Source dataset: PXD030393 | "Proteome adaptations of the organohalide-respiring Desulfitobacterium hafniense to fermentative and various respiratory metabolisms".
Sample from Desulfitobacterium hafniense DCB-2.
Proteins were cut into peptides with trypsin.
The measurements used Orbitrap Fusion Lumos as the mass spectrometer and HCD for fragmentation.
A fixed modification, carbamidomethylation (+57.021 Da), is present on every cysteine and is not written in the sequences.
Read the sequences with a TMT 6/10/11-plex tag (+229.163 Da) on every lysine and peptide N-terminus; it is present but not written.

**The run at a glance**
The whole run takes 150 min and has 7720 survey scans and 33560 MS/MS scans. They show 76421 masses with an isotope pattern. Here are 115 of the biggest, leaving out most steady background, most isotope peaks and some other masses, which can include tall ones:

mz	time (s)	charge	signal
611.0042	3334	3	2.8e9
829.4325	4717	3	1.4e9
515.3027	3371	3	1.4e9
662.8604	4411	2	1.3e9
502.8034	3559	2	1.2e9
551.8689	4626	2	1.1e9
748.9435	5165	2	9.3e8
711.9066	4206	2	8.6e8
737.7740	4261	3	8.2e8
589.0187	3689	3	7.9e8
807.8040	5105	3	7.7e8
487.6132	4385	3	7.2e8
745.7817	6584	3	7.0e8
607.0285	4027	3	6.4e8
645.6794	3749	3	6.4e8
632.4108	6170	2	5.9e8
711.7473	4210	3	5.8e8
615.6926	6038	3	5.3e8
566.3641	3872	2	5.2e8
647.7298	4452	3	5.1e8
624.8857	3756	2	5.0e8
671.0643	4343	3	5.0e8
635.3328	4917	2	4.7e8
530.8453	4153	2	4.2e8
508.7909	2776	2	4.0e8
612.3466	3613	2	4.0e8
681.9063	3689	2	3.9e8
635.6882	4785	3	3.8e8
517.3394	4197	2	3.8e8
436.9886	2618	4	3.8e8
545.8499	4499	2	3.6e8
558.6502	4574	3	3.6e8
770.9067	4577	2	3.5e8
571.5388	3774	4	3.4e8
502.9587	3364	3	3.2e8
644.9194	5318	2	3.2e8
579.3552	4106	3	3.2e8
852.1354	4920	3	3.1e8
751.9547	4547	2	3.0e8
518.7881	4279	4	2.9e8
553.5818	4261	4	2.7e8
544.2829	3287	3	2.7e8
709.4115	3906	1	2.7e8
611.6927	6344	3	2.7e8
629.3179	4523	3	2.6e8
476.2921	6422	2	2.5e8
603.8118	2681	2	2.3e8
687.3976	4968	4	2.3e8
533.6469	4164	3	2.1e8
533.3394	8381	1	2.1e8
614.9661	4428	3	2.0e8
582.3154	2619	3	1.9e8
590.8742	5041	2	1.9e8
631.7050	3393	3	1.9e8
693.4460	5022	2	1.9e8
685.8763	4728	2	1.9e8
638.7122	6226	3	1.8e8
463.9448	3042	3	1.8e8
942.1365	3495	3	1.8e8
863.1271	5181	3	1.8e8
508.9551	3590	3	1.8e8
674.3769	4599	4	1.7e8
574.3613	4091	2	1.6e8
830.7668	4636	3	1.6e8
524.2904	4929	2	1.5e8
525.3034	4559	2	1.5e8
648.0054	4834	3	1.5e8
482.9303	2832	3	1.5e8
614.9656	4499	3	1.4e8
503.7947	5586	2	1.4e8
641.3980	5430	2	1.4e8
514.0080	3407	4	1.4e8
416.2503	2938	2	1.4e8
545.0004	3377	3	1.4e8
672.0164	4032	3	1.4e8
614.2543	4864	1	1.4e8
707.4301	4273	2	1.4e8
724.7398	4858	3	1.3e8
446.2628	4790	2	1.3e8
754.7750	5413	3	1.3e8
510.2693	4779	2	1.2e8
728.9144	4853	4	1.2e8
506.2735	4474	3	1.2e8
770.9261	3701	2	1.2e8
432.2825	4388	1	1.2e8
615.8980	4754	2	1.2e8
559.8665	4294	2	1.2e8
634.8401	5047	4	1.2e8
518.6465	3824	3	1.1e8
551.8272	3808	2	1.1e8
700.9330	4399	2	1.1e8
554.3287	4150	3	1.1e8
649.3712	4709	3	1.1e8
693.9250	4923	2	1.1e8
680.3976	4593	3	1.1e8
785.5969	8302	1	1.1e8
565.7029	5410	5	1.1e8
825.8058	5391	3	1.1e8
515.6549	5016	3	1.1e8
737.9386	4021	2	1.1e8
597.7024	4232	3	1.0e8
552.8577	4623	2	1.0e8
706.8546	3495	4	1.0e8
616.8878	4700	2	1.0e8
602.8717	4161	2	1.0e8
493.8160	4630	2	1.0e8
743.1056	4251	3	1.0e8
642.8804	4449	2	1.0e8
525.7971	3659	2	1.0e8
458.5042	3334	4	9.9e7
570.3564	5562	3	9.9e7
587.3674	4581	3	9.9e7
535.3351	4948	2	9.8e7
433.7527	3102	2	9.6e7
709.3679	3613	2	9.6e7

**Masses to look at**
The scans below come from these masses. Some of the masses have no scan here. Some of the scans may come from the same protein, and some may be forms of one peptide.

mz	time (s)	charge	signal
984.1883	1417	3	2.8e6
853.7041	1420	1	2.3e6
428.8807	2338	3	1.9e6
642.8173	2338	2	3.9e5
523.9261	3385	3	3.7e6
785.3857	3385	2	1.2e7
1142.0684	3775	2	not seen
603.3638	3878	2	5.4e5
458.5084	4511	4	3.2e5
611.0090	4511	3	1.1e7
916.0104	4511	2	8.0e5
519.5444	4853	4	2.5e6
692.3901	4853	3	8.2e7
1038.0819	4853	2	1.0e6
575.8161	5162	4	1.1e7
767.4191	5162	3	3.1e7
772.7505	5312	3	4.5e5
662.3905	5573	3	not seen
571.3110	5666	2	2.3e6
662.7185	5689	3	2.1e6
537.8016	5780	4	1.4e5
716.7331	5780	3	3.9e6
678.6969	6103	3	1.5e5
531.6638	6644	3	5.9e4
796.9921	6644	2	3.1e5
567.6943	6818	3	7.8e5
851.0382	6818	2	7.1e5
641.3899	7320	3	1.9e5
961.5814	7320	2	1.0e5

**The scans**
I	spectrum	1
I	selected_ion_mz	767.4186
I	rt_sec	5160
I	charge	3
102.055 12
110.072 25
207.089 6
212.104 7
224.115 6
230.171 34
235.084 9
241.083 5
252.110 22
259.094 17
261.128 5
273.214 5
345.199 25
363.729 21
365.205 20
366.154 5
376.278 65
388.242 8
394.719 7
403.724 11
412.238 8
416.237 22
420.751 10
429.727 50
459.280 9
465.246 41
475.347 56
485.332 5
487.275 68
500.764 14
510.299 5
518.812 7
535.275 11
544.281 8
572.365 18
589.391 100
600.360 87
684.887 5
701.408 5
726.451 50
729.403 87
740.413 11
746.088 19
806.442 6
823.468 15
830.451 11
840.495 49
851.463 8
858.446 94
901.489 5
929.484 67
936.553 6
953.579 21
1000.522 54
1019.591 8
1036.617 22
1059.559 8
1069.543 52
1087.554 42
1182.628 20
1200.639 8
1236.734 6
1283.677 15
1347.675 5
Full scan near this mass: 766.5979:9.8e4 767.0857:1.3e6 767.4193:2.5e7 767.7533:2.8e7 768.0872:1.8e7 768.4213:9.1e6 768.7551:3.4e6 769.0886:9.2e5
Rank 1: DAAIEEAASLM[+15.9949]INHNVK
Posterior probability: 99%
From: Putative signal transduction protein with CBS domains (Dhaf_1032, B8FZL8)
Marked peaks: 102.06 [imm E]; 110.07 [imm H]; 224.12 [int NH-CO]; 230.17 [tag ion]; 241.08 [int EE-H2O]; 252.11 [int NH]; 259.09 [int EE]; 261.13 [int LM[+15.9949]]; 345.20 [b1]; 363.73 [y4^2]; 366.15 [int NHN]; 376.28 [y1]; 388.24 [a2]; 412.24 [y5-NH3^2]; 416.24 [b2]; 420.75 [y5^2]; 459.28 [a3]; 475.35 [y2]; 487.28 [b3]; 572.37 [y3-NH3]; 589.39 [y3]; 600.36 [b4]; 701.41 [a5]; 726.45 [y4]; 729.40 [b5]; 746.09 [prec-CH4SO^3]; 823.47 [y5-NH3]; 830.45 [a6]; 840.50 [y5]; 858.45 [b6]; 901.49 [a7]; 929.48 [b7]; 936.55 [y6-NH3]; 953.58 [y6]; 1000.52 [b8]; 1036.62 [y7-CH4SO]; 1059.56 [a9]; 1069.54 [b9-H2O]; 1087.55 [b9]; 1182.63 [b10-H2O]; 1200.64 [b10]; 1236.73 [y9-CH4SO]; 1283.68 [b11-CH4SO]; 1347.68 [b11]

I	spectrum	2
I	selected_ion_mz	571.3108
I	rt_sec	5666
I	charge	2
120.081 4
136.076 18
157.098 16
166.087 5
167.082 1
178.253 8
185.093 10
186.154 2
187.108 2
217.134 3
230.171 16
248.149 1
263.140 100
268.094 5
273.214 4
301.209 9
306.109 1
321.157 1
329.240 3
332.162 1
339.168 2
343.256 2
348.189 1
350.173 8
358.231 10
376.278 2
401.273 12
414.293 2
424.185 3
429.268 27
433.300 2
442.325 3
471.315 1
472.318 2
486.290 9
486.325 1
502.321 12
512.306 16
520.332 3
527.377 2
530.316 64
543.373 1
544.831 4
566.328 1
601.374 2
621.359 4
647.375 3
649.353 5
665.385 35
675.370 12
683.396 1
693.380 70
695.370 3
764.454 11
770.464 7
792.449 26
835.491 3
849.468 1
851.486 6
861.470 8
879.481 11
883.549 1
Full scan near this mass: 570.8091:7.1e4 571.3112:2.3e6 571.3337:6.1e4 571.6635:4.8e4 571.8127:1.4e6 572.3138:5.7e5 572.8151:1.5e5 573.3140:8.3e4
Rank 1: AGATYVSPF
Posterior probability: 99%
From: Probable transaldolase (tal, B8FZ81)
Marked peaks: 120.08 [imm F]; 136.08 [imm Y]; 157.10 [int SP-CO]; 166.09 [y1]; 167.08 [int SP-H2O]; 185.09 [int SP]; 187.11 [int VS]; 230.17 [tag ion]; 263.14 [y2]; 273.21 [a1]; 301.21 [b1]; 332.16 [y3-H2O]; 350.17 [y3]; 358.23 [b2]; 401.27 [a3]; 429.27 [b3]; 502.32 [a4]; 512.31 [b4-H2O]; 530.32 [b4]; 665.39 [a5]; 675.37 [b5-H2O]; 693.38 [b5]; 764.45 [a6]; 792.45 [b6]; 851.49 [a7]; 861.47 [b7-H2O]; 879.48 [b7]

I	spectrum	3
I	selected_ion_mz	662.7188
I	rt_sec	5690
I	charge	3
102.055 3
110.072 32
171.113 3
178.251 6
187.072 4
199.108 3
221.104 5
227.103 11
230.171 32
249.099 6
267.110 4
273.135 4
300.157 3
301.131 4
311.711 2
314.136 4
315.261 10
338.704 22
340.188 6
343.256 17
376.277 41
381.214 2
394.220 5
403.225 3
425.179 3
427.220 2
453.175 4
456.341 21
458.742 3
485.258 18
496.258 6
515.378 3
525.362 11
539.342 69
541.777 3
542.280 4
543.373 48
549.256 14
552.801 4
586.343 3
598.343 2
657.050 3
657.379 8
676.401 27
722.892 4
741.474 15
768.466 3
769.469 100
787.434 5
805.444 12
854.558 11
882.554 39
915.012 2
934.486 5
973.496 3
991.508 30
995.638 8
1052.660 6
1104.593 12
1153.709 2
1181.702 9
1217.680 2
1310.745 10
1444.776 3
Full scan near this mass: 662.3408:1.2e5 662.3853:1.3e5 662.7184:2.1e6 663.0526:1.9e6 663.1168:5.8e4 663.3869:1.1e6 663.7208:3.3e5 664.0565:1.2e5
Rank 1: ILSPQ[+0.9840]ILGEEHYK
Posterior probability: 50%
Lower-ranked matches: ILSPQ[+0.9840]IIGEEHYK 50%
From: ATP synthase subunit beta (atpD, B8FZ34)
Marked peaks, assuming the first: 102.06 [imm E]; 110.07 [imm H]; 171.11 [int LG]; 187.07 [int GE]; 199.11 [int PQ[+0.9840]-CO]; 227.10 [int PQ[+0.9840]]; 230.17 [tag ion]; 249.10 [int EH-H2O]; 267.11 [int EH]; 273.14 [int HY-CO]; 300.16 [int LGE]; 301.13 [int HY]; 314.14 [int SPQ[+0.9840]]; 315.26 [a1]; 338.70 [y3^2]; 340.19 [int PQ[+0.9840]I]; 343.26 [b1]; 376.28 [y1]; 394.22 [y4-H2O^2]; 403.23 [y4^2]; 427.22 [int LSPQ[+0.9840]]; 453.18 [int GEEH]; 456.34 [b2]; 458.74 [y5-H2O^2]; 496.26 [y6^2]; 515.38 [a3]; 525.36 [b3-H2O]; 539.34 [y2]; 543.37 [b3]; 552.80 [y7^2]; 676.40 [y3]; 741.47 [a5]; 769.47 [b5]; 787.43 [y4-H2O]; 805.44 [y4]; 854.56 [a6]; 882.55 [b6]; 934.49 [y5]; 973.50 [y6-H2O]; 991.51 [y6]; 995.64 [b7]; 1052.66 [b8]; 1104.59 [y7]; 1153.71 [a9]; 1181.70 [b9]; 1217.68 [y8]; 1310.75 [b10]

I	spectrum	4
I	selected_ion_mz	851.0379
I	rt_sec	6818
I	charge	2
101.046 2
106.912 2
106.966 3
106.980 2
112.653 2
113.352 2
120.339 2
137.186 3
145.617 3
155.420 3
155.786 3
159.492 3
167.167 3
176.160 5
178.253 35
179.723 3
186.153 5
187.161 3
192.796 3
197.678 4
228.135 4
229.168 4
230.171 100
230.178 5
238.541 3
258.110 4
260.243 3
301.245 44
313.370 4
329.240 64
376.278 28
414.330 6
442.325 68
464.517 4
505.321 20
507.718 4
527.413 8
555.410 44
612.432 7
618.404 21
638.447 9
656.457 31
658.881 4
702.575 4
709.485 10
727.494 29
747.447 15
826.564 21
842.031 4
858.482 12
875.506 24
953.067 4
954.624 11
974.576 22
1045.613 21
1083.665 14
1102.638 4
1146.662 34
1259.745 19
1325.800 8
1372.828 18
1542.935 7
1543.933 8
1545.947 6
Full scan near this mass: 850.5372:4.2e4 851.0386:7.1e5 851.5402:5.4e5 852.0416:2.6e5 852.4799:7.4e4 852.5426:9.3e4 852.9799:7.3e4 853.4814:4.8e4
Rank 1: VLITAVQELEK
Posterior probability: 99%
From: DUF917 domain-containing protein (Dhaf_2201, B8FSM4)
Marked peaks: 228.14 [int VQ]; 230.17 [tag ion]; 258.11 [int QE]; 301.25 [a1]; 329.24 [b1]; 376.28 [y1]; 414.33 [a2]; 442.33 [b2]; 505.32 [y2]; 527.41 [a3]; 555.41 [b3]; 618.40 [y3]; 638.45 [b4-H2O]; 656.46 [b4]; 709.49 [b5-H2O]; 727.49 [b5]; 747.45 [y4]; 826.56 [b6]; 842.03 [prec-H2O^2]; 858.48 [y5-NH3]; 875.51 [y5]; 954.62 [b7]; 974.58 [y6]; 1045.61 [y7]; 1083.67 [b8]; 1146.66 [y8]; 1259.75 [y9]; 1325.80 [b10]; 1372.83 [y10]

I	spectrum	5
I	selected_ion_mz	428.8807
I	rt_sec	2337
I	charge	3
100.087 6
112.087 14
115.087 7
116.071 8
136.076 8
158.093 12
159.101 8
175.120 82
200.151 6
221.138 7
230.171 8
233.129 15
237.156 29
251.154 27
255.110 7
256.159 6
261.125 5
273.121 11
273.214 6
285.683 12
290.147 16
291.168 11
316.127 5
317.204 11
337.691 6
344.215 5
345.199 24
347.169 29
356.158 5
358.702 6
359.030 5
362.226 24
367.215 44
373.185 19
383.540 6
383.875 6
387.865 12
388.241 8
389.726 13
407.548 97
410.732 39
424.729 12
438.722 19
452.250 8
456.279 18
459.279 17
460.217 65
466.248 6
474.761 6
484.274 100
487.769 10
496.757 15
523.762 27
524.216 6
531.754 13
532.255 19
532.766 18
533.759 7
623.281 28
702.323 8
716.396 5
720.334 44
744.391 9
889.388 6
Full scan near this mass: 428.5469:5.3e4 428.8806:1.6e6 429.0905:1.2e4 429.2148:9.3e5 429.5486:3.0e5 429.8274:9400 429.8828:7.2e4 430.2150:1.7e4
Rank 1: DRPYSM[+15.9949]DR
Posterior probability: 99%
From: Argininosuccinate synthase (argG, B8FWX2)
Marked peaks: 112.09 [imm R-NH3]; 136.08 [imm Y]; 158.09 [y1-NH3]; 175.12 [y1]; 230.17 [tag ion]; 251.15 [b2^2]; 273.12 [y2-NH3]; 290.15 [y2]; 291.17 [b3-NH3^2]; 317.20 [a1]; 345.20 [b1]; 373.19 [y3-CH4SO]; 407.55 [prec-CH4SO^3]; 424.73 [b5^2]; 460.22 [y4-CH4SO]; 484.27 [b2-NH3]; 524.22 [y4]; 623.28 [y5-CH4SO]; 720.33 [y6-CH4SO]; 744.39 [b4-NH3]

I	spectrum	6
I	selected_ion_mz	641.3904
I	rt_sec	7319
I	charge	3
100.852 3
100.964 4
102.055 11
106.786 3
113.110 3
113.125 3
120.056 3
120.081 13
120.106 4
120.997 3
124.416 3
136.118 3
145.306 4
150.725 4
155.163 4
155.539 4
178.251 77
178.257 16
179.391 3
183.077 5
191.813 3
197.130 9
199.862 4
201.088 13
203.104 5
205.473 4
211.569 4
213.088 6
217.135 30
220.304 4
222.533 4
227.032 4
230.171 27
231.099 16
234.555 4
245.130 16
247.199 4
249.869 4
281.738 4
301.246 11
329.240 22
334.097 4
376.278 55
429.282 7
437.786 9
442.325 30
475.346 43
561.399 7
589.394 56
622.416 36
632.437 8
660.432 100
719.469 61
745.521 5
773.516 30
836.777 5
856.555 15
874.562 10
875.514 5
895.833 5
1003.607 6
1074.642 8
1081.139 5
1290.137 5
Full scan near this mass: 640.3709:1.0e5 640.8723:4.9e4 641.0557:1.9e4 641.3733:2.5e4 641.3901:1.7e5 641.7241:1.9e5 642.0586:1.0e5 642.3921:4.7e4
Rank 1: VLFAITEAEPFVK
Posterior probability: 99%
From: Glycogen synthase (glgA, B8G1G3)
Marked peaks: 102.06 [imm E]; 120.08 [imm F]; 183.08 [int EA-H2O]; 201.09 [int EA]; 203.10 [int TE-CO]; 213.09 [int TE-H2O]; 217.14 [int PF-CO]; 230.17 [tag ion]; 231.10 [int TE]; 245.13 [int PF]; 301.25 [a1]; 329.24 [b1]; 376.28 [y1]; 442.33 [b2]; 475.35 [y2]; 561.40 [a3]; 589.39 [b3]; 622.42 [y3]; 632.44 [a4]; 660.43 [b4]; 719.47 [y4]; 745.52 [a5]; 773.52 [b5]; 856.56 [b6-H2O]; 874.56 [b6]; 1003.61 [b7]; 1074.64 [b8]

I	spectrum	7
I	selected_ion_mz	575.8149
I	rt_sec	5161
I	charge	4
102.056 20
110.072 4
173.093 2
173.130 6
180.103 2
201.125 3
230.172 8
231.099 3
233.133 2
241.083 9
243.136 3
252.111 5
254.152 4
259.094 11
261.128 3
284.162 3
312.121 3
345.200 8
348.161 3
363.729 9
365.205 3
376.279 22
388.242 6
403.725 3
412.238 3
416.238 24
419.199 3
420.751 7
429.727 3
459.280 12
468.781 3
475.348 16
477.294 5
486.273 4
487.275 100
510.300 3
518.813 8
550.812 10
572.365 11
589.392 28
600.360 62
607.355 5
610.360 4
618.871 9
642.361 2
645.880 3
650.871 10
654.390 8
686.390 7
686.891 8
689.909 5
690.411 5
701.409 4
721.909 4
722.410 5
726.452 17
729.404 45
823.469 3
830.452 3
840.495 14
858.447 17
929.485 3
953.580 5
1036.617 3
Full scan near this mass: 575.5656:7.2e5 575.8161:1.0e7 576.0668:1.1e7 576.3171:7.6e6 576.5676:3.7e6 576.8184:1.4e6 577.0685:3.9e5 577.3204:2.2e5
Same neutral mass as scan 1, at another charge and at about the same time. Shared peaks include scan 1's y1, y2, y3, y4, y4^2, y5, y5^2 and y6.
Rank 1: DAAIEEAASLM[+15.9949]INHNVK
Posterior probability: 99%
From: Putative signal transduction protein with CBS domains (Dhaf_1032, B8FZL8)
Marked peaks: 102.06 [imm E]; 110.07 [imm H]; 173.13 [int SL-CO]; 201.13 [int SL]; 230.17 [tag ion]; 231.10 [int EE-CO]; 233.13 [int LM[+15.9949]-CO]; 241.08 [int EE-H2O]; 243.14 [int IE]; 252.11 [int NH]; 259.09 [int EE]; 261.13 [int LM[+15.9949]]; 345.20 [b1]; 348.16 [int SLM[+15.9949]]; 363.73 [y4^2]; 376.28 [y1]; 388.24 [a2]; 412.24 [y5-NH3^2]; 416.24 [b2]; 419.20 [int ASLM[+15.9949]]; 420.75 [y5^2]; 459.28 [a3]; 468.78 [y6-NH3^2]; 475.35 [y2]; 477.29 [y6^2]; 487.28 [b3]; 518.81 [y7-CH4SO^2]; 550.81 [y7^2]; 572.37 [y3-NH3]; 589.39 [y3]; 600.36 [b4]; 607.36 [y8^2]; 618.87 [y9-CH4SO^2]; 642.36 [y9-NH3^2]; 650.87 [y9^2]; 654.39 [y10-CH4SO^2]; 686.39 [y10^2]; 686.89 [y10^2 M+1]; 689.91 [y11-CH4SO^2]; 690.41 [y11-CH4SO^2 M+1]; 701.41 [a5]; 721.91 [y11^2]; 722.41 [y11^2 M+1]; 726.45 [y4]; 729.40 [b5]; 823.47 [y5-NH3]; 830.45 [a6]; 840.50 [y5]; 858.45 [b6]; 929.49 [b7]; 953.58 [y6]; 1036.62 [y7-CH4SO]

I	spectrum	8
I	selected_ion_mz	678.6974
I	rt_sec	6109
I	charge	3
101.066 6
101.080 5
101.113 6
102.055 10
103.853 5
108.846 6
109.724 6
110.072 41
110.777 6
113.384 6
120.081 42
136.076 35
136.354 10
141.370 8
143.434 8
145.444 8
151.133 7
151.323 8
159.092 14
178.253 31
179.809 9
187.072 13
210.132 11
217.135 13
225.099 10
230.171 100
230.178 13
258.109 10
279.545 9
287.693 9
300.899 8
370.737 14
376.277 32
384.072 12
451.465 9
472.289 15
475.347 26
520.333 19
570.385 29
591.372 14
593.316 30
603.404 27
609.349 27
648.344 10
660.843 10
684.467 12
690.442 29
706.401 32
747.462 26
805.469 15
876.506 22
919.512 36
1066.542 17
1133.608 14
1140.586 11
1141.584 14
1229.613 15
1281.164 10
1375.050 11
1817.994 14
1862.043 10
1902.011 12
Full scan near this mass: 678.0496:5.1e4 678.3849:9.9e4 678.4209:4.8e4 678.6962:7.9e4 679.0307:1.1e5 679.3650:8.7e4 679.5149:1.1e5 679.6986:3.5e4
Rank 1: YAELVYDGVWHSPLR
Posterior probability: 99%
From: Argininosuccinate synthase (argG, B8FWX2)
Marked peaks: 102.06 [imm E]; 110.07 [imm H]; 136.08 [imm Y]; 159.09 [imm W]; 230.17 [tag ion]; 472.29 [y4]; 593.32 [b3]; 609.35 [y5]; 706.40 [b4]; 805.47 [b5]; 1066.54 [y9]; 1140.59 [b8]; 1141.58 [b8 M+1]; 1229.61 [y10]

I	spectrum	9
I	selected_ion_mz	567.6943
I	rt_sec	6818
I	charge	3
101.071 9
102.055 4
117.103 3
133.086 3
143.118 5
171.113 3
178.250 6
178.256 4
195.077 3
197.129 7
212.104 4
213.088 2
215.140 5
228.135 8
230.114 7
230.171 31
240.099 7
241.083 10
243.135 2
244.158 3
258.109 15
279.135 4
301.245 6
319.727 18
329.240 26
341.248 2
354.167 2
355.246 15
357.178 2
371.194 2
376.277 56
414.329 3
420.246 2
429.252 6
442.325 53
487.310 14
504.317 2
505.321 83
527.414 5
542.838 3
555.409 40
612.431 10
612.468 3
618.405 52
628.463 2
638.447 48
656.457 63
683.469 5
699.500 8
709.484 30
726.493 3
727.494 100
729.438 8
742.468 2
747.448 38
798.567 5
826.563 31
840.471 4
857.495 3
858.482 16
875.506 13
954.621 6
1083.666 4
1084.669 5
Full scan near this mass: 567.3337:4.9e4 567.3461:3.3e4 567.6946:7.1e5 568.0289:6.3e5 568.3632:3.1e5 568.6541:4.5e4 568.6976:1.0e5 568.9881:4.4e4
The same neutral mass as scan 4, at another charge and at about the same time. The peaks in common include that scan's b6, b7, b8, y1, y2, y3, y4 and y5.
Rank 1: VLITAVQELEK
Posterior probability: 99%
From: DUF917 domain-containing protein (Dhaf_2201, B8FSM4)
Marked peaks: 101.07 [imm Q]; 102.06 [imm E]; 143.12 [int AV-CO]; 171.11 [int AV]; 197.13 [int IT-H2O]; 215.14 [int IT]; 228.14 [int VQ]; 230.11 [int QE-CO]; 230.17 [tag ion]; 240.10 [int QE-H2O]; 243.14 [int EL]; 244.16 [y2-H2O^2]; 258.11 [int QE]; 301.25 [a1]; 329.24 [b1]; 357.18 [int VQE]; 371.19 [int QEL]; 376.28 [y1]; 414.33 [a2]; 429.25 [y5-H2O^2]; 442.33 [b2]; 487.31 [y2-H2O]; 505.32 [y2]; 527.41 [a3]; 555.41 [b3]; 618.41 [y3]; 628.46 [a4]; 638.45 [b4-H2O]; 656.46 [b4]; 699.50 [a5]; 709.48 [b5-H2O]; 727.49 [b5]; 729.44 [y4-H2O]; 747.45 [y4]; 798.57 [a6]; 826.56 [b6]; 857.50 [y5-H2O]; 858.48 [y5-NH3]; 875.51 [y5]; 954.62 [b7]; 1083.67 [b8]

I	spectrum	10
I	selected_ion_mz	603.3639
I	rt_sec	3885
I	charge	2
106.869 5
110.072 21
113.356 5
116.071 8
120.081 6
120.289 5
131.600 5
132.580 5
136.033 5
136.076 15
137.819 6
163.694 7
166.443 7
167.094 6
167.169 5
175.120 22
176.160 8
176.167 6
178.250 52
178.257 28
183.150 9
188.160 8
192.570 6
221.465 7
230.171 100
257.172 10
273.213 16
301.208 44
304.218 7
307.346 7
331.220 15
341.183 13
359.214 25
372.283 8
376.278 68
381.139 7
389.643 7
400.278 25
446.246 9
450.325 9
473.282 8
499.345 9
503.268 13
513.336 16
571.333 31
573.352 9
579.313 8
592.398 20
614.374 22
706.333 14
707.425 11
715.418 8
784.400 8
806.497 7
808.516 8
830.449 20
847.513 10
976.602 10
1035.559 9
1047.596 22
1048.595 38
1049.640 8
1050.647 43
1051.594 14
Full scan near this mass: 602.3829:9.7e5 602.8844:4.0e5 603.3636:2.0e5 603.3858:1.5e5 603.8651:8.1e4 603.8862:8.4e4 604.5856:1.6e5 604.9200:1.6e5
Rank 1: ESGVIDK
Posterior probability: 85%
From: ATP synthase subunit beta (atpD, B8FZ34)
Marked peaks: 230.17 [tag ion]; 331.22 [a1]; 359.21 [b1]; 376.28 [y1]; 446.25 [b2]; 503.27 [b3]; 715.42 [b5]; 830.45 [b6]; 847.51 [y6]

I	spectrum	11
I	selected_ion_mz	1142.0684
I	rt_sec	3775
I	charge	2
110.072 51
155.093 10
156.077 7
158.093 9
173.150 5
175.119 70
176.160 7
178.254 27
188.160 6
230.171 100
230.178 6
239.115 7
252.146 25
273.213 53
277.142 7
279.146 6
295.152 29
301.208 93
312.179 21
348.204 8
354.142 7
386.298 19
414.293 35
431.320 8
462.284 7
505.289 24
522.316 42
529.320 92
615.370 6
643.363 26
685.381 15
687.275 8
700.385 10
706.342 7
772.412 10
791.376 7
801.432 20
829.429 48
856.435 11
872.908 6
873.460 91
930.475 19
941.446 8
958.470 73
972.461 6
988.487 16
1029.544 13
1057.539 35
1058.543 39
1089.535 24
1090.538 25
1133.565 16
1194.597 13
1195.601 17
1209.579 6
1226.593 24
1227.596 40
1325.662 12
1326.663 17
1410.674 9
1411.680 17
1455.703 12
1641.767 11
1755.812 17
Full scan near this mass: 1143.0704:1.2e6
Rank 1: AIDNGEEVHTDTSYPIHR
Posterior probability: 99%
From: ATP synthase subunit beta (atpD, B8FZ34)
Marked peaks: 110.07 [imm H]; 158.09 [y1-NH3]; 175.12 [y1]; 230.17 [tag ion]; 239.12 [int HT]; 273.21 [a1]; 295.15 [y2-NH3]; 301.21 [b1]; 312.18 [y2]; 348.20 [int PIH]; 354.14 [int HTD]; 386.30 [a2]; 414.29 [b2]; 505.29 [y4-NH3]; 522.32 [y4]; 529.32 [b3]; 615.37 [a4]; 643.36 [b4]; 685.38 [y5]; 700.39 [b5]; 772.41 [y6]; 801.43 [a6]; 829.43 [b6]; 856.44 [y7-NH3]; 873.46 [y7]; 930.48 [a7]; 941.45 [b7-NH3]; 958.47 [b7]; 988.49 [y8]; 1029.54 [a8]; 1057.54 [b8]; 1058.54 [b8 M+1]; 1089.54 [y9]; 1090.54 [y9 M+1]; 1194.60 [b9]; 1195.60 [b9 M+1]; 1209.58 [y10-NH3]; 1226.59 [y10]; 1325.66 [y11]; 1326.66 [y11 M+1]; 1410.67 [b11]

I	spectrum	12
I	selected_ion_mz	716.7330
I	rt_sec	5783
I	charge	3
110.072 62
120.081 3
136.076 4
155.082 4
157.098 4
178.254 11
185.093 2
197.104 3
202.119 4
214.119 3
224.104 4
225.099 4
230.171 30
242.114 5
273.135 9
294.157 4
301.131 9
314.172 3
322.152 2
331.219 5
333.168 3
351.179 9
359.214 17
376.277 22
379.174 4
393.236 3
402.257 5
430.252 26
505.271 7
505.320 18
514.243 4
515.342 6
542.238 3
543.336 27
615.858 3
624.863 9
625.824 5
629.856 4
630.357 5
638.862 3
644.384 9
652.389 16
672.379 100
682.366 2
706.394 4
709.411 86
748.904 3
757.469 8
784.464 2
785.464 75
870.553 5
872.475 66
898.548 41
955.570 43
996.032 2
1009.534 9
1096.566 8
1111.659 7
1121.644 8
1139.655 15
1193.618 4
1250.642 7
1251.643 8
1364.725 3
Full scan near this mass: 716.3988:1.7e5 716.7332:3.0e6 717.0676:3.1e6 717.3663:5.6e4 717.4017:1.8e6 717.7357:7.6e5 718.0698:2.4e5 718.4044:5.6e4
Rank 1: EAIELLGPSHYGFEK
Posterior probability: 99%
From: DUF917 domain-containing protein (Dhaf_2201, B8FSM4)
Marked peaks: 110.07 [imm H]; 120.08 [imm F]; 136.08 [imm Y]; 155.08 [int GP]; 157.10 [int PS-CO]; 185.09 [int PS]; 197.10 [int SH-CO]; 224.10 [int GPS-H2O]; 225.10 [int SH]; 230.17 [tag ion]; 242.11 [int GPS]; 273.14 [int HY-CO]; 301.13 [int HY]; 314.17 [int AIE]; 322.15 [int PSH]; 331.22 [a1]; 359.21 [b1]; 376.28 [y1]; 379.17 [int GPSH]; 402.26 [a2]; 430.25 [b2]; 505.27 [y6^2]; 505.32 [y2]; 515.34 [a3]; 542.24 [int PSHYG]; 543.34 [b3]; 625.82 [y9^2]; 629.86 [b10-H2O^2]; 630.36 [b10-H2O^2 M+1]; 638.86 [b10^2]; 644.38 [a4]; 652.39 [y3]; 672.38 [b4]; 682.37 [y10^2]; 709.41 [y4]; 748.90 [b12^2]; 757.47 [a5]; 785.46 [b5]; 870.55 [a6]; 872.48 [y5]; 898.55 [b6]; 955.57 [b7]; 1009.53 [y6]; 1096.57 [y7]; 1111.66 [a9]; 1121.64 [b9-H2O]; 1139.66 [b9]; 1193.62 [y8]; 1250.64 [y9]; 1251.64 [y9 M+1]

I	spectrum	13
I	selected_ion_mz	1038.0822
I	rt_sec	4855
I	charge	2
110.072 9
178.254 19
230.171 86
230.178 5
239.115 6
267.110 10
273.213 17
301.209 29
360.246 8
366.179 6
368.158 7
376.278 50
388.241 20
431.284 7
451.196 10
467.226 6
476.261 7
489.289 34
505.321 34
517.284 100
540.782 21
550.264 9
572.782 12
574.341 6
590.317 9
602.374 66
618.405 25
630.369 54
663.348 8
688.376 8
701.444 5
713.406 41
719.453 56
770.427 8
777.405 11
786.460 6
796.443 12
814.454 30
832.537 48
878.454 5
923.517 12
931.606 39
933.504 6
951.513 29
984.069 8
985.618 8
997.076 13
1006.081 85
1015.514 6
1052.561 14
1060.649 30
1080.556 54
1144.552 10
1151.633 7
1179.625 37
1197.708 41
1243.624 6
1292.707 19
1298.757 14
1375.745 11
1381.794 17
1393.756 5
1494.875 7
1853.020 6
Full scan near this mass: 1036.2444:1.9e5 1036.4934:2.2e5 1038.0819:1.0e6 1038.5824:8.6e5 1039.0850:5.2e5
Rank 1: ASEIM[+15.9949]THEVITLEK
Posterior probability: 99%
From: Putative signal transduction protein with CBS domains (Dhaf_1032, B8FZL8)
Marked peaks: 110.07 [imm H]; 230.17 [tag ion]; 239.12 [int TH]; 267.11 [int HE]; 273.21 [a1]; 301.21 [b1]; 360.25 [a2]; 366.18 [int HEV]; 368.16 [int THE]; 376.28 [y1]; 388.24 [b2]; 467.23 [int THEV]; 489.29 [a3]; 505.32 [y2]; 517.28 [b3]; 572.78 [b8^2]; 602.37 [a4]; 618.41 [y3]; 630.37 [b4]; 701.44 [y4-H2O]; 713.41 [b5-CH4SO]; 719.45 [y4]; 777.41 [b5]; 814.45 [b6-CH4SO]; 832.54 [y5]; 878.45 [b6]; 931.61 [y6]; 951.51 [b7-CH4SO]; 1006.08 [prec-CH4SO^2]; 1015.51 [b7]; 1060.65 [y7]; 1080.56 [b8-CH4SO]; 1144.55 [b8]; 1179.63 [b9-CH4SO]; 1197.71 [y8]; 1243.62 [b9]; 1292.71 [b10-CH4SO]; 1298.76 [y9]; 1381.79 [y10-CH4SO]; 1393.76 [b11-CH4SO]; 1494.88 [y11-CH4SO]

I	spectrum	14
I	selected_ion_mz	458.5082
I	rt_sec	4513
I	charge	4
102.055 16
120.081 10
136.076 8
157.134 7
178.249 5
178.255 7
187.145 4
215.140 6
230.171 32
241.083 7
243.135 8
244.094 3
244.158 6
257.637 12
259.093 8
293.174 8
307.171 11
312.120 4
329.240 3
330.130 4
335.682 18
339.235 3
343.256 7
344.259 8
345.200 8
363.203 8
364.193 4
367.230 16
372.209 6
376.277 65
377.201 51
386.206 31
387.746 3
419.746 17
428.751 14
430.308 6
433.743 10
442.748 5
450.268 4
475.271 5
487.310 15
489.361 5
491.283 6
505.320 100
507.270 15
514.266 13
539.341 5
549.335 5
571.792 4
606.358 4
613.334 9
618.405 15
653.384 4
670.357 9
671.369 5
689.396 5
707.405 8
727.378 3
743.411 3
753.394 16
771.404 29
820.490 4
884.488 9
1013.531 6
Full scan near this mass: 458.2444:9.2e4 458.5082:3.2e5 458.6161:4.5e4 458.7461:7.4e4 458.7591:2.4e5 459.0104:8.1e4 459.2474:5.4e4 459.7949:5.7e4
Rank 1: HM[+15.9949]VGTIEEAIEK
Posterior probability: 99%
From: ATP synthase subunit beta (atpD, B8FZ34)
Marked peaks: 102.06 [imm E]; 187.15 [int TI-CO]; 215.14 [int TI]; 230.17 [tag ion]; 241.08 [int EE-H2O]; 243.14 [int IE]; 244.16 [y2-H2O^2]; 257.64 [b2^2]; 259.09 [int EE]; 307.17 [b3^2]; 312.12 [int EEA-H2O]; 330.13 [int EEA]; 335.68 [b4^2]; 339.24 [a1]; 367.23 [b1]; 376.28 [y1]; 377.20 [b5-H2O^2]; 386.21 [b5^2]; 433.74 [b6-H2O^2]; 442.75 [b6^2]; 450.27 [b2-CH4SO]; 487.31 [y2-H2O]; 505.32 [y2]; 507.27 [b7^2]; 514.27 [b2]; 549.34 [b3-CH4SO]; 571.79 [b8^2]; 606.36 [b4-CH4SO]; 613.33 [b3]; 618.41 [y3]; 670.36 [b4]; 707.41 [b5-CH4SO]; 743.41 [a5]; 753.39 [b5-H2O]; 771.40 [b5]; 820.49 [b6-CH4SO]; 884.49 [b6]; 1013.53 [b7]

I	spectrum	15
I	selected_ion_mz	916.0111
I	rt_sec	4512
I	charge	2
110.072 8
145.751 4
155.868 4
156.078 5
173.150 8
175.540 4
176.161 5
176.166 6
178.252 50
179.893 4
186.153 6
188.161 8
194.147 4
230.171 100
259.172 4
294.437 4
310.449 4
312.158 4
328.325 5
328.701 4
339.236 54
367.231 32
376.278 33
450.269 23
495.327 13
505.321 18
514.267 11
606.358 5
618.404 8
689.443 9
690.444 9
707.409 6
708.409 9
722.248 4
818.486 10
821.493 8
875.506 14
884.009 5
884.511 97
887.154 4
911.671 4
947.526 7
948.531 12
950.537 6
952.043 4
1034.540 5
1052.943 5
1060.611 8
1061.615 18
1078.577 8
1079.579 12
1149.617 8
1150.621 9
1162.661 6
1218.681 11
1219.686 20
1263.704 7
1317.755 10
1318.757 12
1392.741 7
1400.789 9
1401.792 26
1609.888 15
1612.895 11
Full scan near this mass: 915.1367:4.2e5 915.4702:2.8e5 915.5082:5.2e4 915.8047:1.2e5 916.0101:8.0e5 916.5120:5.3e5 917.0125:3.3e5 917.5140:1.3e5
Same neutral mass as scan 14, in a different charge state and at about the same time. Recurring here: that scan's b1, b2, y1, y2 and y3.
Rank 1: HM[+15.9949]VGTIEEAIEK
Posterior probability: 99%
From: ATP synthase subunit beta (atpD, B8FZ34)
Marked peaks: 110.07 [imm H]; 230.17 [tag ion]; 339.24 [a1]; 367.23 [b1]; 376.28 [y1]; 450.27 [b2-CH4SO]; 505.32 [y2]; 514.27 [b2]; 606.36 [b4-CH4SO]; 618.40 [y3]; 689.44 [y4]; 707.41 [b5-CH4SO]; 818.49 [y5]; 884.01 [prec-CH4SO^2]; 947.53 [y6]; 1060.61 [y7]; 1078.58 [b8-CH4SO]; 1149.62 [b9-CH4SO]; 1150.62 [b9-CH4SO M+1]; 1218.68 [y9]; 1317.76 [y10]; 1318.76 [y10 M+1]; 1400.79 [y11-CH4SO]

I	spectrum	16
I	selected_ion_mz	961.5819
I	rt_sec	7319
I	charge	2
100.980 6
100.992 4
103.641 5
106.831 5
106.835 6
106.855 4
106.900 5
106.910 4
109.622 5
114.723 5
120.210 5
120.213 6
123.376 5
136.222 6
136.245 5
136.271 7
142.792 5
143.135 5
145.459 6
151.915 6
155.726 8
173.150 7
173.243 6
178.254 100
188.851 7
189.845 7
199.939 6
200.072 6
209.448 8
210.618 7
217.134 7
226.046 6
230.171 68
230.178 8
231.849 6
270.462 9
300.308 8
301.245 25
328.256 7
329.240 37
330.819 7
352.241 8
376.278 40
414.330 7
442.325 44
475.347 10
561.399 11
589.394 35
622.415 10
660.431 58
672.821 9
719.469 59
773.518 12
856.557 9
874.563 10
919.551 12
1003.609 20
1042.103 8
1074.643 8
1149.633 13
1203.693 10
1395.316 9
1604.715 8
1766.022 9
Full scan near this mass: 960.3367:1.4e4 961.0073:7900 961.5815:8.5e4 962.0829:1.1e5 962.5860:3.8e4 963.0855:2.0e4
The same neutral mass as scan 6, at another charge and at about the same time. Shared peaks include scan 6's b5, b6, b7, b8, y1, y2, y3 and y4.
Rank 1: VLFAITEAEPFVK
Posterior probability: 99%
From: Glycogen synthase (glgA, B8G1G3)
Marked peaks: 230.17 [tag ion]; 301.25 [a1]; 329.24 [b1]; 376.28 [y1]; 414.33 [a2]; 442.33 [b2]; 475.35 [y2]; 561.40 [a3]; 589.39 [b3]; 622.42 [y3]; 660.43 [b4]; 719.47 [y4]; 773.52 [b5]; 856.56 [b6-H2O]; 874.56 [b6]; 919.55 [y6]; 1003.61 [b7]; 1074.64 [b8]; 1149.63 [y8]; 1203.69 [b9]

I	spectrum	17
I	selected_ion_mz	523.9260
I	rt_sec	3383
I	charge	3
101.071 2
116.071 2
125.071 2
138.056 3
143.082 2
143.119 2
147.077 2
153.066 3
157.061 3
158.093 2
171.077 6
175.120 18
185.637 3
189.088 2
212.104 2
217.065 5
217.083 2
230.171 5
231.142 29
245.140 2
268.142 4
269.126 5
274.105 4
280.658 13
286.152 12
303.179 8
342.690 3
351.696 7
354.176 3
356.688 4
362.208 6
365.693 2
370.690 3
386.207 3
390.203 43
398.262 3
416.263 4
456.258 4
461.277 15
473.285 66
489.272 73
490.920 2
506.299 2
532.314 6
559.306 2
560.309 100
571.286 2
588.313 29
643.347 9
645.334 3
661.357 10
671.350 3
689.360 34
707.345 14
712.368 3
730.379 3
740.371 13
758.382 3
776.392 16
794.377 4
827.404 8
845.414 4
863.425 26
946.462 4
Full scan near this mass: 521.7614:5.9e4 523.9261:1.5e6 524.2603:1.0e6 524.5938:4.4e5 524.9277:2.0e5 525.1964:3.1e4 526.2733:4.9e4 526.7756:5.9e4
Rank 1: CVAM[+15.9949]SSTDGLQR
Posterior probability: 99%
From: ATP synthase subunit beta (atpD, B8FZ34)
Marked peaks: 101.07 [imm Q]; 158.09 [y1-NH3]; 171.08 [int ST-H2O]; 175.12 [y1]; 189.09 [int ST]; 217.08 [int TD]; 230.17 [tag ion]; 274.11 [int TDG]; 286.15 [y2-NH3]; 303.18 [y2]; 362.21 [a1]; 390.20 [b1]; 416.26 [y3]; 456.26 [y4-NH3]; 461.28 [a2]; 473.29 [y4]; 489.27 [b2]; 532.31 [a3]; 560.31 [b3]; 571.29 [y5-NH3]; 588.31 [y5]; 643.35 [b4-CH4SO]; 671.35 [y6-H2O]; 689.36 [y6]; 707.35 [b4]; 730.38 [b5-CH4SO]; 758.38 [y7-H2O]; 776.39 [y7]; 794.38 [b5]; 845.41 [y8-H2O]; 863.43 [y8]; 946.46 [y9-CH4SO]

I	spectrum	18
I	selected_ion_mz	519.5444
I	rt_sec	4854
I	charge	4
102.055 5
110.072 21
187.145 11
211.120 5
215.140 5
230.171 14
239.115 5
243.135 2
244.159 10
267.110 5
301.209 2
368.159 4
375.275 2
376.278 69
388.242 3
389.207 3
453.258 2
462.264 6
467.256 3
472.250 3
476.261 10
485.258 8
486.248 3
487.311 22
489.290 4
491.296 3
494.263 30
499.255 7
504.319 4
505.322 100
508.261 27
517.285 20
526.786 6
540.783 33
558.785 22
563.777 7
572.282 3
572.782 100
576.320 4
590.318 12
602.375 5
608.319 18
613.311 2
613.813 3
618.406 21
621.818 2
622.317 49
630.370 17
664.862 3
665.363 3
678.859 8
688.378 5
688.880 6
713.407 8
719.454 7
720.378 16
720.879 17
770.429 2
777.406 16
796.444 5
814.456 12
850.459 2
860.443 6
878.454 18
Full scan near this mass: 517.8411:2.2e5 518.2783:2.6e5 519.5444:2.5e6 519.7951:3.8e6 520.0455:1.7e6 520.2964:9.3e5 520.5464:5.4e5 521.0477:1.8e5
The same neutral mass as scan 13, in a different charge state and at about the same time. The peaks in common include scan 13's b4, b5, b6, b8^2, y1, y2, y3 and y4.
Rank 1: ASEIM[+15.9949]THEVITLEK
Posterior probability: 99%
From: Putative signal transduction protein with CBS domains (Dhaf_1032, B8FZL8)
Marked peaks: 102.06 [imm E]; 110.07 [imm H]; 187.15 [int IT-CO]; 211.12 [int TH-CO]; 215.14 [int IT]; 230.17 [tag ion]; 239.12 [int TH]; 243.14 [int EI]; 244.16 [y2-H2O^2]; 267.11 [int HE]; 301.21 [b1]; 368.16 [int THE]; 376.28 [y1]; 388.24 [b2]; 487.31 [y2-H2O]; 489.29 [a3]; 499.26 [b7-H2O^2]; 505.32 [y2]; 508.26 [b7^2]; 517.29 [b3]; 563.78 [b8-H2O^2]; 572.78 [b8^2]; 602.38 [a4]; 613.31 [b9-H2O^2]; 613.81 [b9-H2O^2 M+1]; 618.41 [y3]; 622.32 [b9^2]; 630.37 [b4]; 678.86 [b10^2]; 713.41 [b5-CH4SO]; 719.45 [y4]; 720.38 [b11-H2O^2]; 720.88 [b11-H2O^2 M+1]; 777.41 [b5]; 814.46 [b6-CH4SO]; 850.46 [a6]; 860.44 [b6-H2O]; 878.45 [b6]

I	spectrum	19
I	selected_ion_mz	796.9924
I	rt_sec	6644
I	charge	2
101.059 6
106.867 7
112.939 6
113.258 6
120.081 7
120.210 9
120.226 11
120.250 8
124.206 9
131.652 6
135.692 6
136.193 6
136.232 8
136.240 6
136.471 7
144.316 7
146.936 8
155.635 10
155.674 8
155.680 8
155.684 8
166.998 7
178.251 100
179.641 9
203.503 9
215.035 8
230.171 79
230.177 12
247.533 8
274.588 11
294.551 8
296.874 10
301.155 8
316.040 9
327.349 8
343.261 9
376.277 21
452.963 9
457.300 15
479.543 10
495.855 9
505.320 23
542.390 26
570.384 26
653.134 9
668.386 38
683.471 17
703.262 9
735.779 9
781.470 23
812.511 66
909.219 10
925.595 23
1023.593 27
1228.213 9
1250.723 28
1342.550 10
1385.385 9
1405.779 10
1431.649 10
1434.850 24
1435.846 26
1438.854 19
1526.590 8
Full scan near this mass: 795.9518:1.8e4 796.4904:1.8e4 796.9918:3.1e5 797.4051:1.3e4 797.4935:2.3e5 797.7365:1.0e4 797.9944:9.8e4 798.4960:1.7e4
Rank 1: LGGILEIYEK
Posterior probability: 99%
From: succinate dehydrogenase (Dhaf_0744, B8FW22)
Marked peaks: 230.17 [tag ion]; 376.28 [y1]; 457.30 [b3]; 505.32 [y2]; 542.39 [a4]; 570.38 [b4]; 668.39 [y3]; 683.47 [b5]; 781.47 [y4]; 812.51 [b6]; 925.60 [b7]; 1023.59 [y6]; 1250.72 [y9]

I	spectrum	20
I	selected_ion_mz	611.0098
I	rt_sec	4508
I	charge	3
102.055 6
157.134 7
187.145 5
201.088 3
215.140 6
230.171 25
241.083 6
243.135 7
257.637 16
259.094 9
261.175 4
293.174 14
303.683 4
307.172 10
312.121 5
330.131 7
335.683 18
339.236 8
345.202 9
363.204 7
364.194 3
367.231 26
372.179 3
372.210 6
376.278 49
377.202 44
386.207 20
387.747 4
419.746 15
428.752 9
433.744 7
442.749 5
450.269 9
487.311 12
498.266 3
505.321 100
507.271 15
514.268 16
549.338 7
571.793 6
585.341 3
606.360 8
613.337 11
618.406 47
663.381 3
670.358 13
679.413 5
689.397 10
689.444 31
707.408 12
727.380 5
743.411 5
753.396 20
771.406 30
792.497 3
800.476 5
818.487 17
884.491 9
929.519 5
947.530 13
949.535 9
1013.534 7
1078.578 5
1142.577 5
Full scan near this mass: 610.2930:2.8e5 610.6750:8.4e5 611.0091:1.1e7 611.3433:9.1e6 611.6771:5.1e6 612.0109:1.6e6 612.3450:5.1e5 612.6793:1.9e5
The same neutral mass as scan 15, in a different charge state and at about the same time. The peaks in common include scan 15's b1, b2, y1, y2, y3, y4, y5 and y6.
Rank 1: HM[+15.9949]VGTIEEAIEK
Posterior probability: 99%
From: ATP synthase subunit beta (atpD, B8FZ34)
Marked peaks: 102.06 [imm E]; 187.15 [int TI-CO]; 201.09 [int EA]; 215.14 [int TI]; 230.17 [tag ion]; 241.08 [int EE-H2O]; 243.14 [int IE]; 257.64 [b2^2]; 259.09 [int EE]; 307.17 [b3^2]; 312.12 [int EEA-H2O]; 330.13 [int EEA]; 335.68 [b4^2]; 339.24 [a1]; 367.23 [b1]; 372.18 [int IEE]; 376.28 [y1]; 377.20 [b5-H2O^2]; 386.21 [b5^2]; 433.74 [b6-H2O^2]; 442.75 [b6^2]; 450.27 [b2-CH4SO]; 487.31 [y2-H2O]; 498.27 [b7-H2O^2]; 505.32 [y2]; 507.27 [b7^2]; 514.27 [b2]; 549.34 [b3-CH4SO]; 571.79 [b8^2]; 585.34 [a3]; 606.36 [b4-CH4SO]; 613.34 [b3]; 618.41 [y3]; 670.36 [b4]; 689.44 [y4]; 707.41 [b5-CH4SO]; 743.41 [a5]; 753.40 [b5-H2O]; 771.41 [b5]; 800.48 [y5-H2O]; 818.49 [y5]; 884.49 [b6]; 929.52 [y6-H2O]; 947.53 [y6]; 949.54 [b7-CH4SO]; 1013.53 [b7]; 1078.58 [b8-CH4SO]; 1142.58 [b8]

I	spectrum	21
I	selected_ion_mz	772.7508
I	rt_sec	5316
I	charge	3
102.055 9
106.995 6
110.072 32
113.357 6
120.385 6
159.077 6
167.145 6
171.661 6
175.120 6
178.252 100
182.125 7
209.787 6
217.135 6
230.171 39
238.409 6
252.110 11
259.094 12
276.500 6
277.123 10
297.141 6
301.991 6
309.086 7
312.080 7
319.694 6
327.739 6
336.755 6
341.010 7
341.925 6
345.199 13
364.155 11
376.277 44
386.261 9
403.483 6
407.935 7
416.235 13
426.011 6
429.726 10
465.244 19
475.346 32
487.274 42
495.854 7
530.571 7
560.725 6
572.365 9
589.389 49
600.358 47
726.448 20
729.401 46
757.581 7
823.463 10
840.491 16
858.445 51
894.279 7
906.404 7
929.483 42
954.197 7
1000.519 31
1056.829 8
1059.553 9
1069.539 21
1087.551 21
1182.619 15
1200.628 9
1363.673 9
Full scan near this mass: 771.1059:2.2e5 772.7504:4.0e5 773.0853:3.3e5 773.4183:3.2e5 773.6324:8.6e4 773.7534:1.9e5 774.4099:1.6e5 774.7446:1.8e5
Rank 1: DASIEEAASLM[+15.9949]INHNVK
Posterior probability: 95%
From: a variant or close relative of Putative signal transduction protein with CBS domains (Dhaf_1032, B8FZL8)
Marked peaks: 102.06 [imm E]; 110.07 [imm H]; 230.17 [tag ion]; 345.20 [b1]; 376.28 [y1]; 416.24 [b2]; 475.35 [y2]; 572.37 [y3-NH3]; 589.39 [y3]; 726.45 [y4]; 823.46 [y5-NH3]; 840.49 [y5]; 1363.67 [b11]

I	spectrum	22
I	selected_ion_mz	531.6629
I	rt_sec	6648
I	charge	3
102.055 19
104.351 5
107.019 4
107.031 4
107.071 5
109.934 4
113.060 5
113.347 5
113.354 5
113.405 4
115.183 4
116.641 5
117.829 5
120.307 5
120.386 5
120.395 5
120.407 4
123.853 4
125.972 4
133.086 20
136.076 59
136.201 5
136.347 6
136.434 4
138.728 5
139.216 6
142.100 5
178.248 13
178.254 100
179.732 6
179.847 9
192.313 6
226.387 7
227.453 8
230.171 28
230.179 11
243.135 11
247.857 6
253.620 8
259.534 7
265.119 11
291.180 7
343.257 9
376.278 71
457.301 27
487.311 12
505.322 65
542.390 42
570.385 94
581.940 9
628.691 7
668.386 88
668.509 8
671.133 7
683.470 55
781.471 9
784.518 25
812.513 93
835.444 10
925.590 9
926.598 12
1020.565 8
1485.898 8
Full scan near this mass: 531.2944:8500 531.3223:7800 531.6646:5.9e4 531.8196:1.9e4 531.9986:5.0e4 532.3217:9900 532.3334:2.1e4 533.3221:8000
The same neutral mass as scan 19, at another charge and at about the same time. Recurring here: that scan's b4, b5, b6, b7, y1, y2, y3 and y4.
Rank 1: LGGILEIYEK
Posterior probability: 99%
From: succinate dehydrogenase (Dhaf_0744, B8FW22)
Marked peaks: 102.06 [imm E]; 136.08 [imm Y]; 230.17 [tag ion]; 243.14 [int LE]; 343.26 [b1]; 376.28 [y1]; 457.30 [b3]; 487.31 [y2-H2O]; 505.32 [y2]; 542.39 [a4]; 570.39 [b4]; 668.39 [y3]; 683.47 [b5]; 781.47 [y4]; 784.52 [a6]; 812.51 [b6]; 925.59 [b7]

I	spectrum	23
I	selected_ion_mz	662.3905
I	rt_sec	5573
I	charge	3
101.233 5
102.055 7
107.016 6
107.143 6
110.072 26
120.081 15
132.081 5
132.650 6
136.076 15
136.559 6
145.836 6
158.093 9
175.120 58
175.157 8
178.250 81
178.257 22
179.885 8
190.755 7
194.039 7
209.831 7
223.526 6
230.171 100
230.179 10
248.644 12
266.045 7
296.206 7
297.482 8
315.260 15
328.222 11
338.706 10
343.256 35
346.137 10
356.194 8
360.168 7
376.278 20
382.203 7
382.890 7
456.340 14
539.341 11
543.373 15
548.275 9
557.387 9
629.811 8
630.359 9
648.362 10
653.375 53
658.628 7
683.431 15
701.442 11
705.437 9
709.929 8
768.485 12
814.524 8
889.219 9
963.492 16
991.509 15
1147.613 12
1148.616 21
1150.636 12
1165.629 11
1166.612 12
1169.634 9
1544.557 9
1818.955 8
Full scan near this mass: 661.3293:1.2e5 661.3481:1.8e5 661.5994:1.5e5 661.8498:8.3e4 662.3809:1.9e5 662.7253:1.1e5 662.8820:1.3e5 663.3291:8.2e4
Rank 1: ILSPQILGEEHYK
Posterior probability: 50%
Lower-ranked matches: ILSPQIIGEEHYK 50%
From: ATP synthase subunit beta (atpD, B8FZ34)
Marked peaks, assuming the first: 102.06 [imm E]; 110.07 [imm H]; 136.08 [imm Y]; 230.17 [tag ion]; 315.26 [a1]; 338.71 [y3^2]; 343.26 [b1]; 376.28 [y1]; 456.34 [b2]; 539.34 [y2]; 543.37 [b3]; 768.49 [b5]; 991.51 [y6]

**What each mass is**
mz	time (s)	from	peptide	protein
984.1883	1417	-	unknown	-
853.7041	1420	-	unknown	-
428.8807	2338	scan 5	DRPYSM[+15.9949]DR	argG
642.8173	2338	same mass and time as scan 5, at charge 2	DRPYSM[+15.9949]DR	argG
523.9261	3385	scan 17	CVAM[+15.9949]SSTDGLQR	atpD
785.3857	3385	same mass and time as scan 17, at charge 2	CVAM[+15.9949]SSTDGLQR	atpD
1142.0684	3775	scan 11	AIDNGEEVHTDTSYPIHR	atpD
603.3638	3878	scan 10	ESGVIDK	atpD
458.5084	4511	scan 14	HM[+15.9949]VGTIEEAIEK	atpD
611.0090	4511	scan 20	HM[+15.9949]VGTIEEAIEK	atpD
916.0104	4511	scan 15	HM[+15.9949]VGTIEEAIEK	atpD
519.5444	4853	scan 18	ASEIM[+15.9949]THEVITLEK	Putative signal transduction protein with CBS domains (B8FZL8)
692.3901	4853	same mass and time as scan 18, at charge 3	ASEIM[+15.9949]THEVITLEK	Putative signal transduction protein with CBS domains (B8FZL8)
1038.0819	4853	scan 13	ASEIM[+15.9949]THEVITLEK	Putative signal transduction protein with CBS domains (B8FZL8)
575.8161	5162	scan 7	DAAIEEAASLM[+15.9949]INHNVK	Putative signal transduction protein with CBS domains (B8FZL8)
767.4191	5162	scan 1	DAAIEEAASLM[+15.9949]INHNVK	Putative signal transduction protein with CBS domains (B8FZL8)
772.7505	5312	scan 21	DASIEEAASLM[+15.9949]INHNVK	a variant or close relative of Putative signal transduction protein with CBS domains (B8FZL8)
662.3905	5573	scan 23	ILSPQILGEEHYK (I or L uncertain)	atpD
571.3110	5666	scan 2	AGATYVSPF	tal
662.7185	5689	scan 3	ILSPQ[+0.9840]ILGEEHYK (I or L uncertain)	atpD
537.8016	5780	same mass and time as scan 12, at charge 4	EAIELLGPSHYGFEK	DUF917 domain-containing protein (B8FSM4)
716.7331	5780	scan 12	EAIELLGPSHYGFEK	DUF917 domain-containing protein (B8FSM4)
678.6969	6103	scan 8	YAELVYDGVWHSPLR	argG
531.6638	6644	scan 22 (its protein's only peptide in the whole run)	LGGILEIYEK	succinate dehydrogenase (B8FW22) (rests on one peptide)
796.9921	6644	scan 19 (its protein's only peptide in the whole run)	LGGILEIYEK	succinate dehydrogenase (B8FW22) (rests on one peptide)
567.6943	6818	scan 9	VLITAVQELEK	DUF917 domain-containing protein (B8FSM4)
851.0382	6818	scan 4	VLITAVQELEK	DUF917 domain-containing protein (B8FSM4)
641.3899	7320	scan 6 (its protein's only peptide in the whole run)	VLFAITEAEPFVK	glgA (rests on one peptide)
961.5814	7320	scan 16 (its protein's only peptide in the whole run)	VLFAITEAEPFVK	glgA (rests on one peptide)

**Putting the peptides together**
- Scans 1, 7, 13, 18 and 21: 3 peptides of Putative signal transduction protein with CBS domains (Dhaf_1032, B8FZL8) or of its close relatives.
- Scans 3, 10, 11, 14, 15, 17, 20 and 23: 5 peptides of ATP synthase subunit beta (atpD, B8FZ34). These scans cover residues 56-67, 97-114, 198-204, 347-359 and 448-459 of its 465 residues.
- Scans 4, 9 and 12: 2 peptides of DUF917 domain-containing protein (Dhaf_2201, B8FSM4). These scans cover residues 92-102 and 348-362 of its 372 residues.
- Scans 5 and 8: 2 peptides of Argininosuccinate synthase (argG, B8FWX2). These scans cover residues 170-177 and 306-320 of its 401 residues.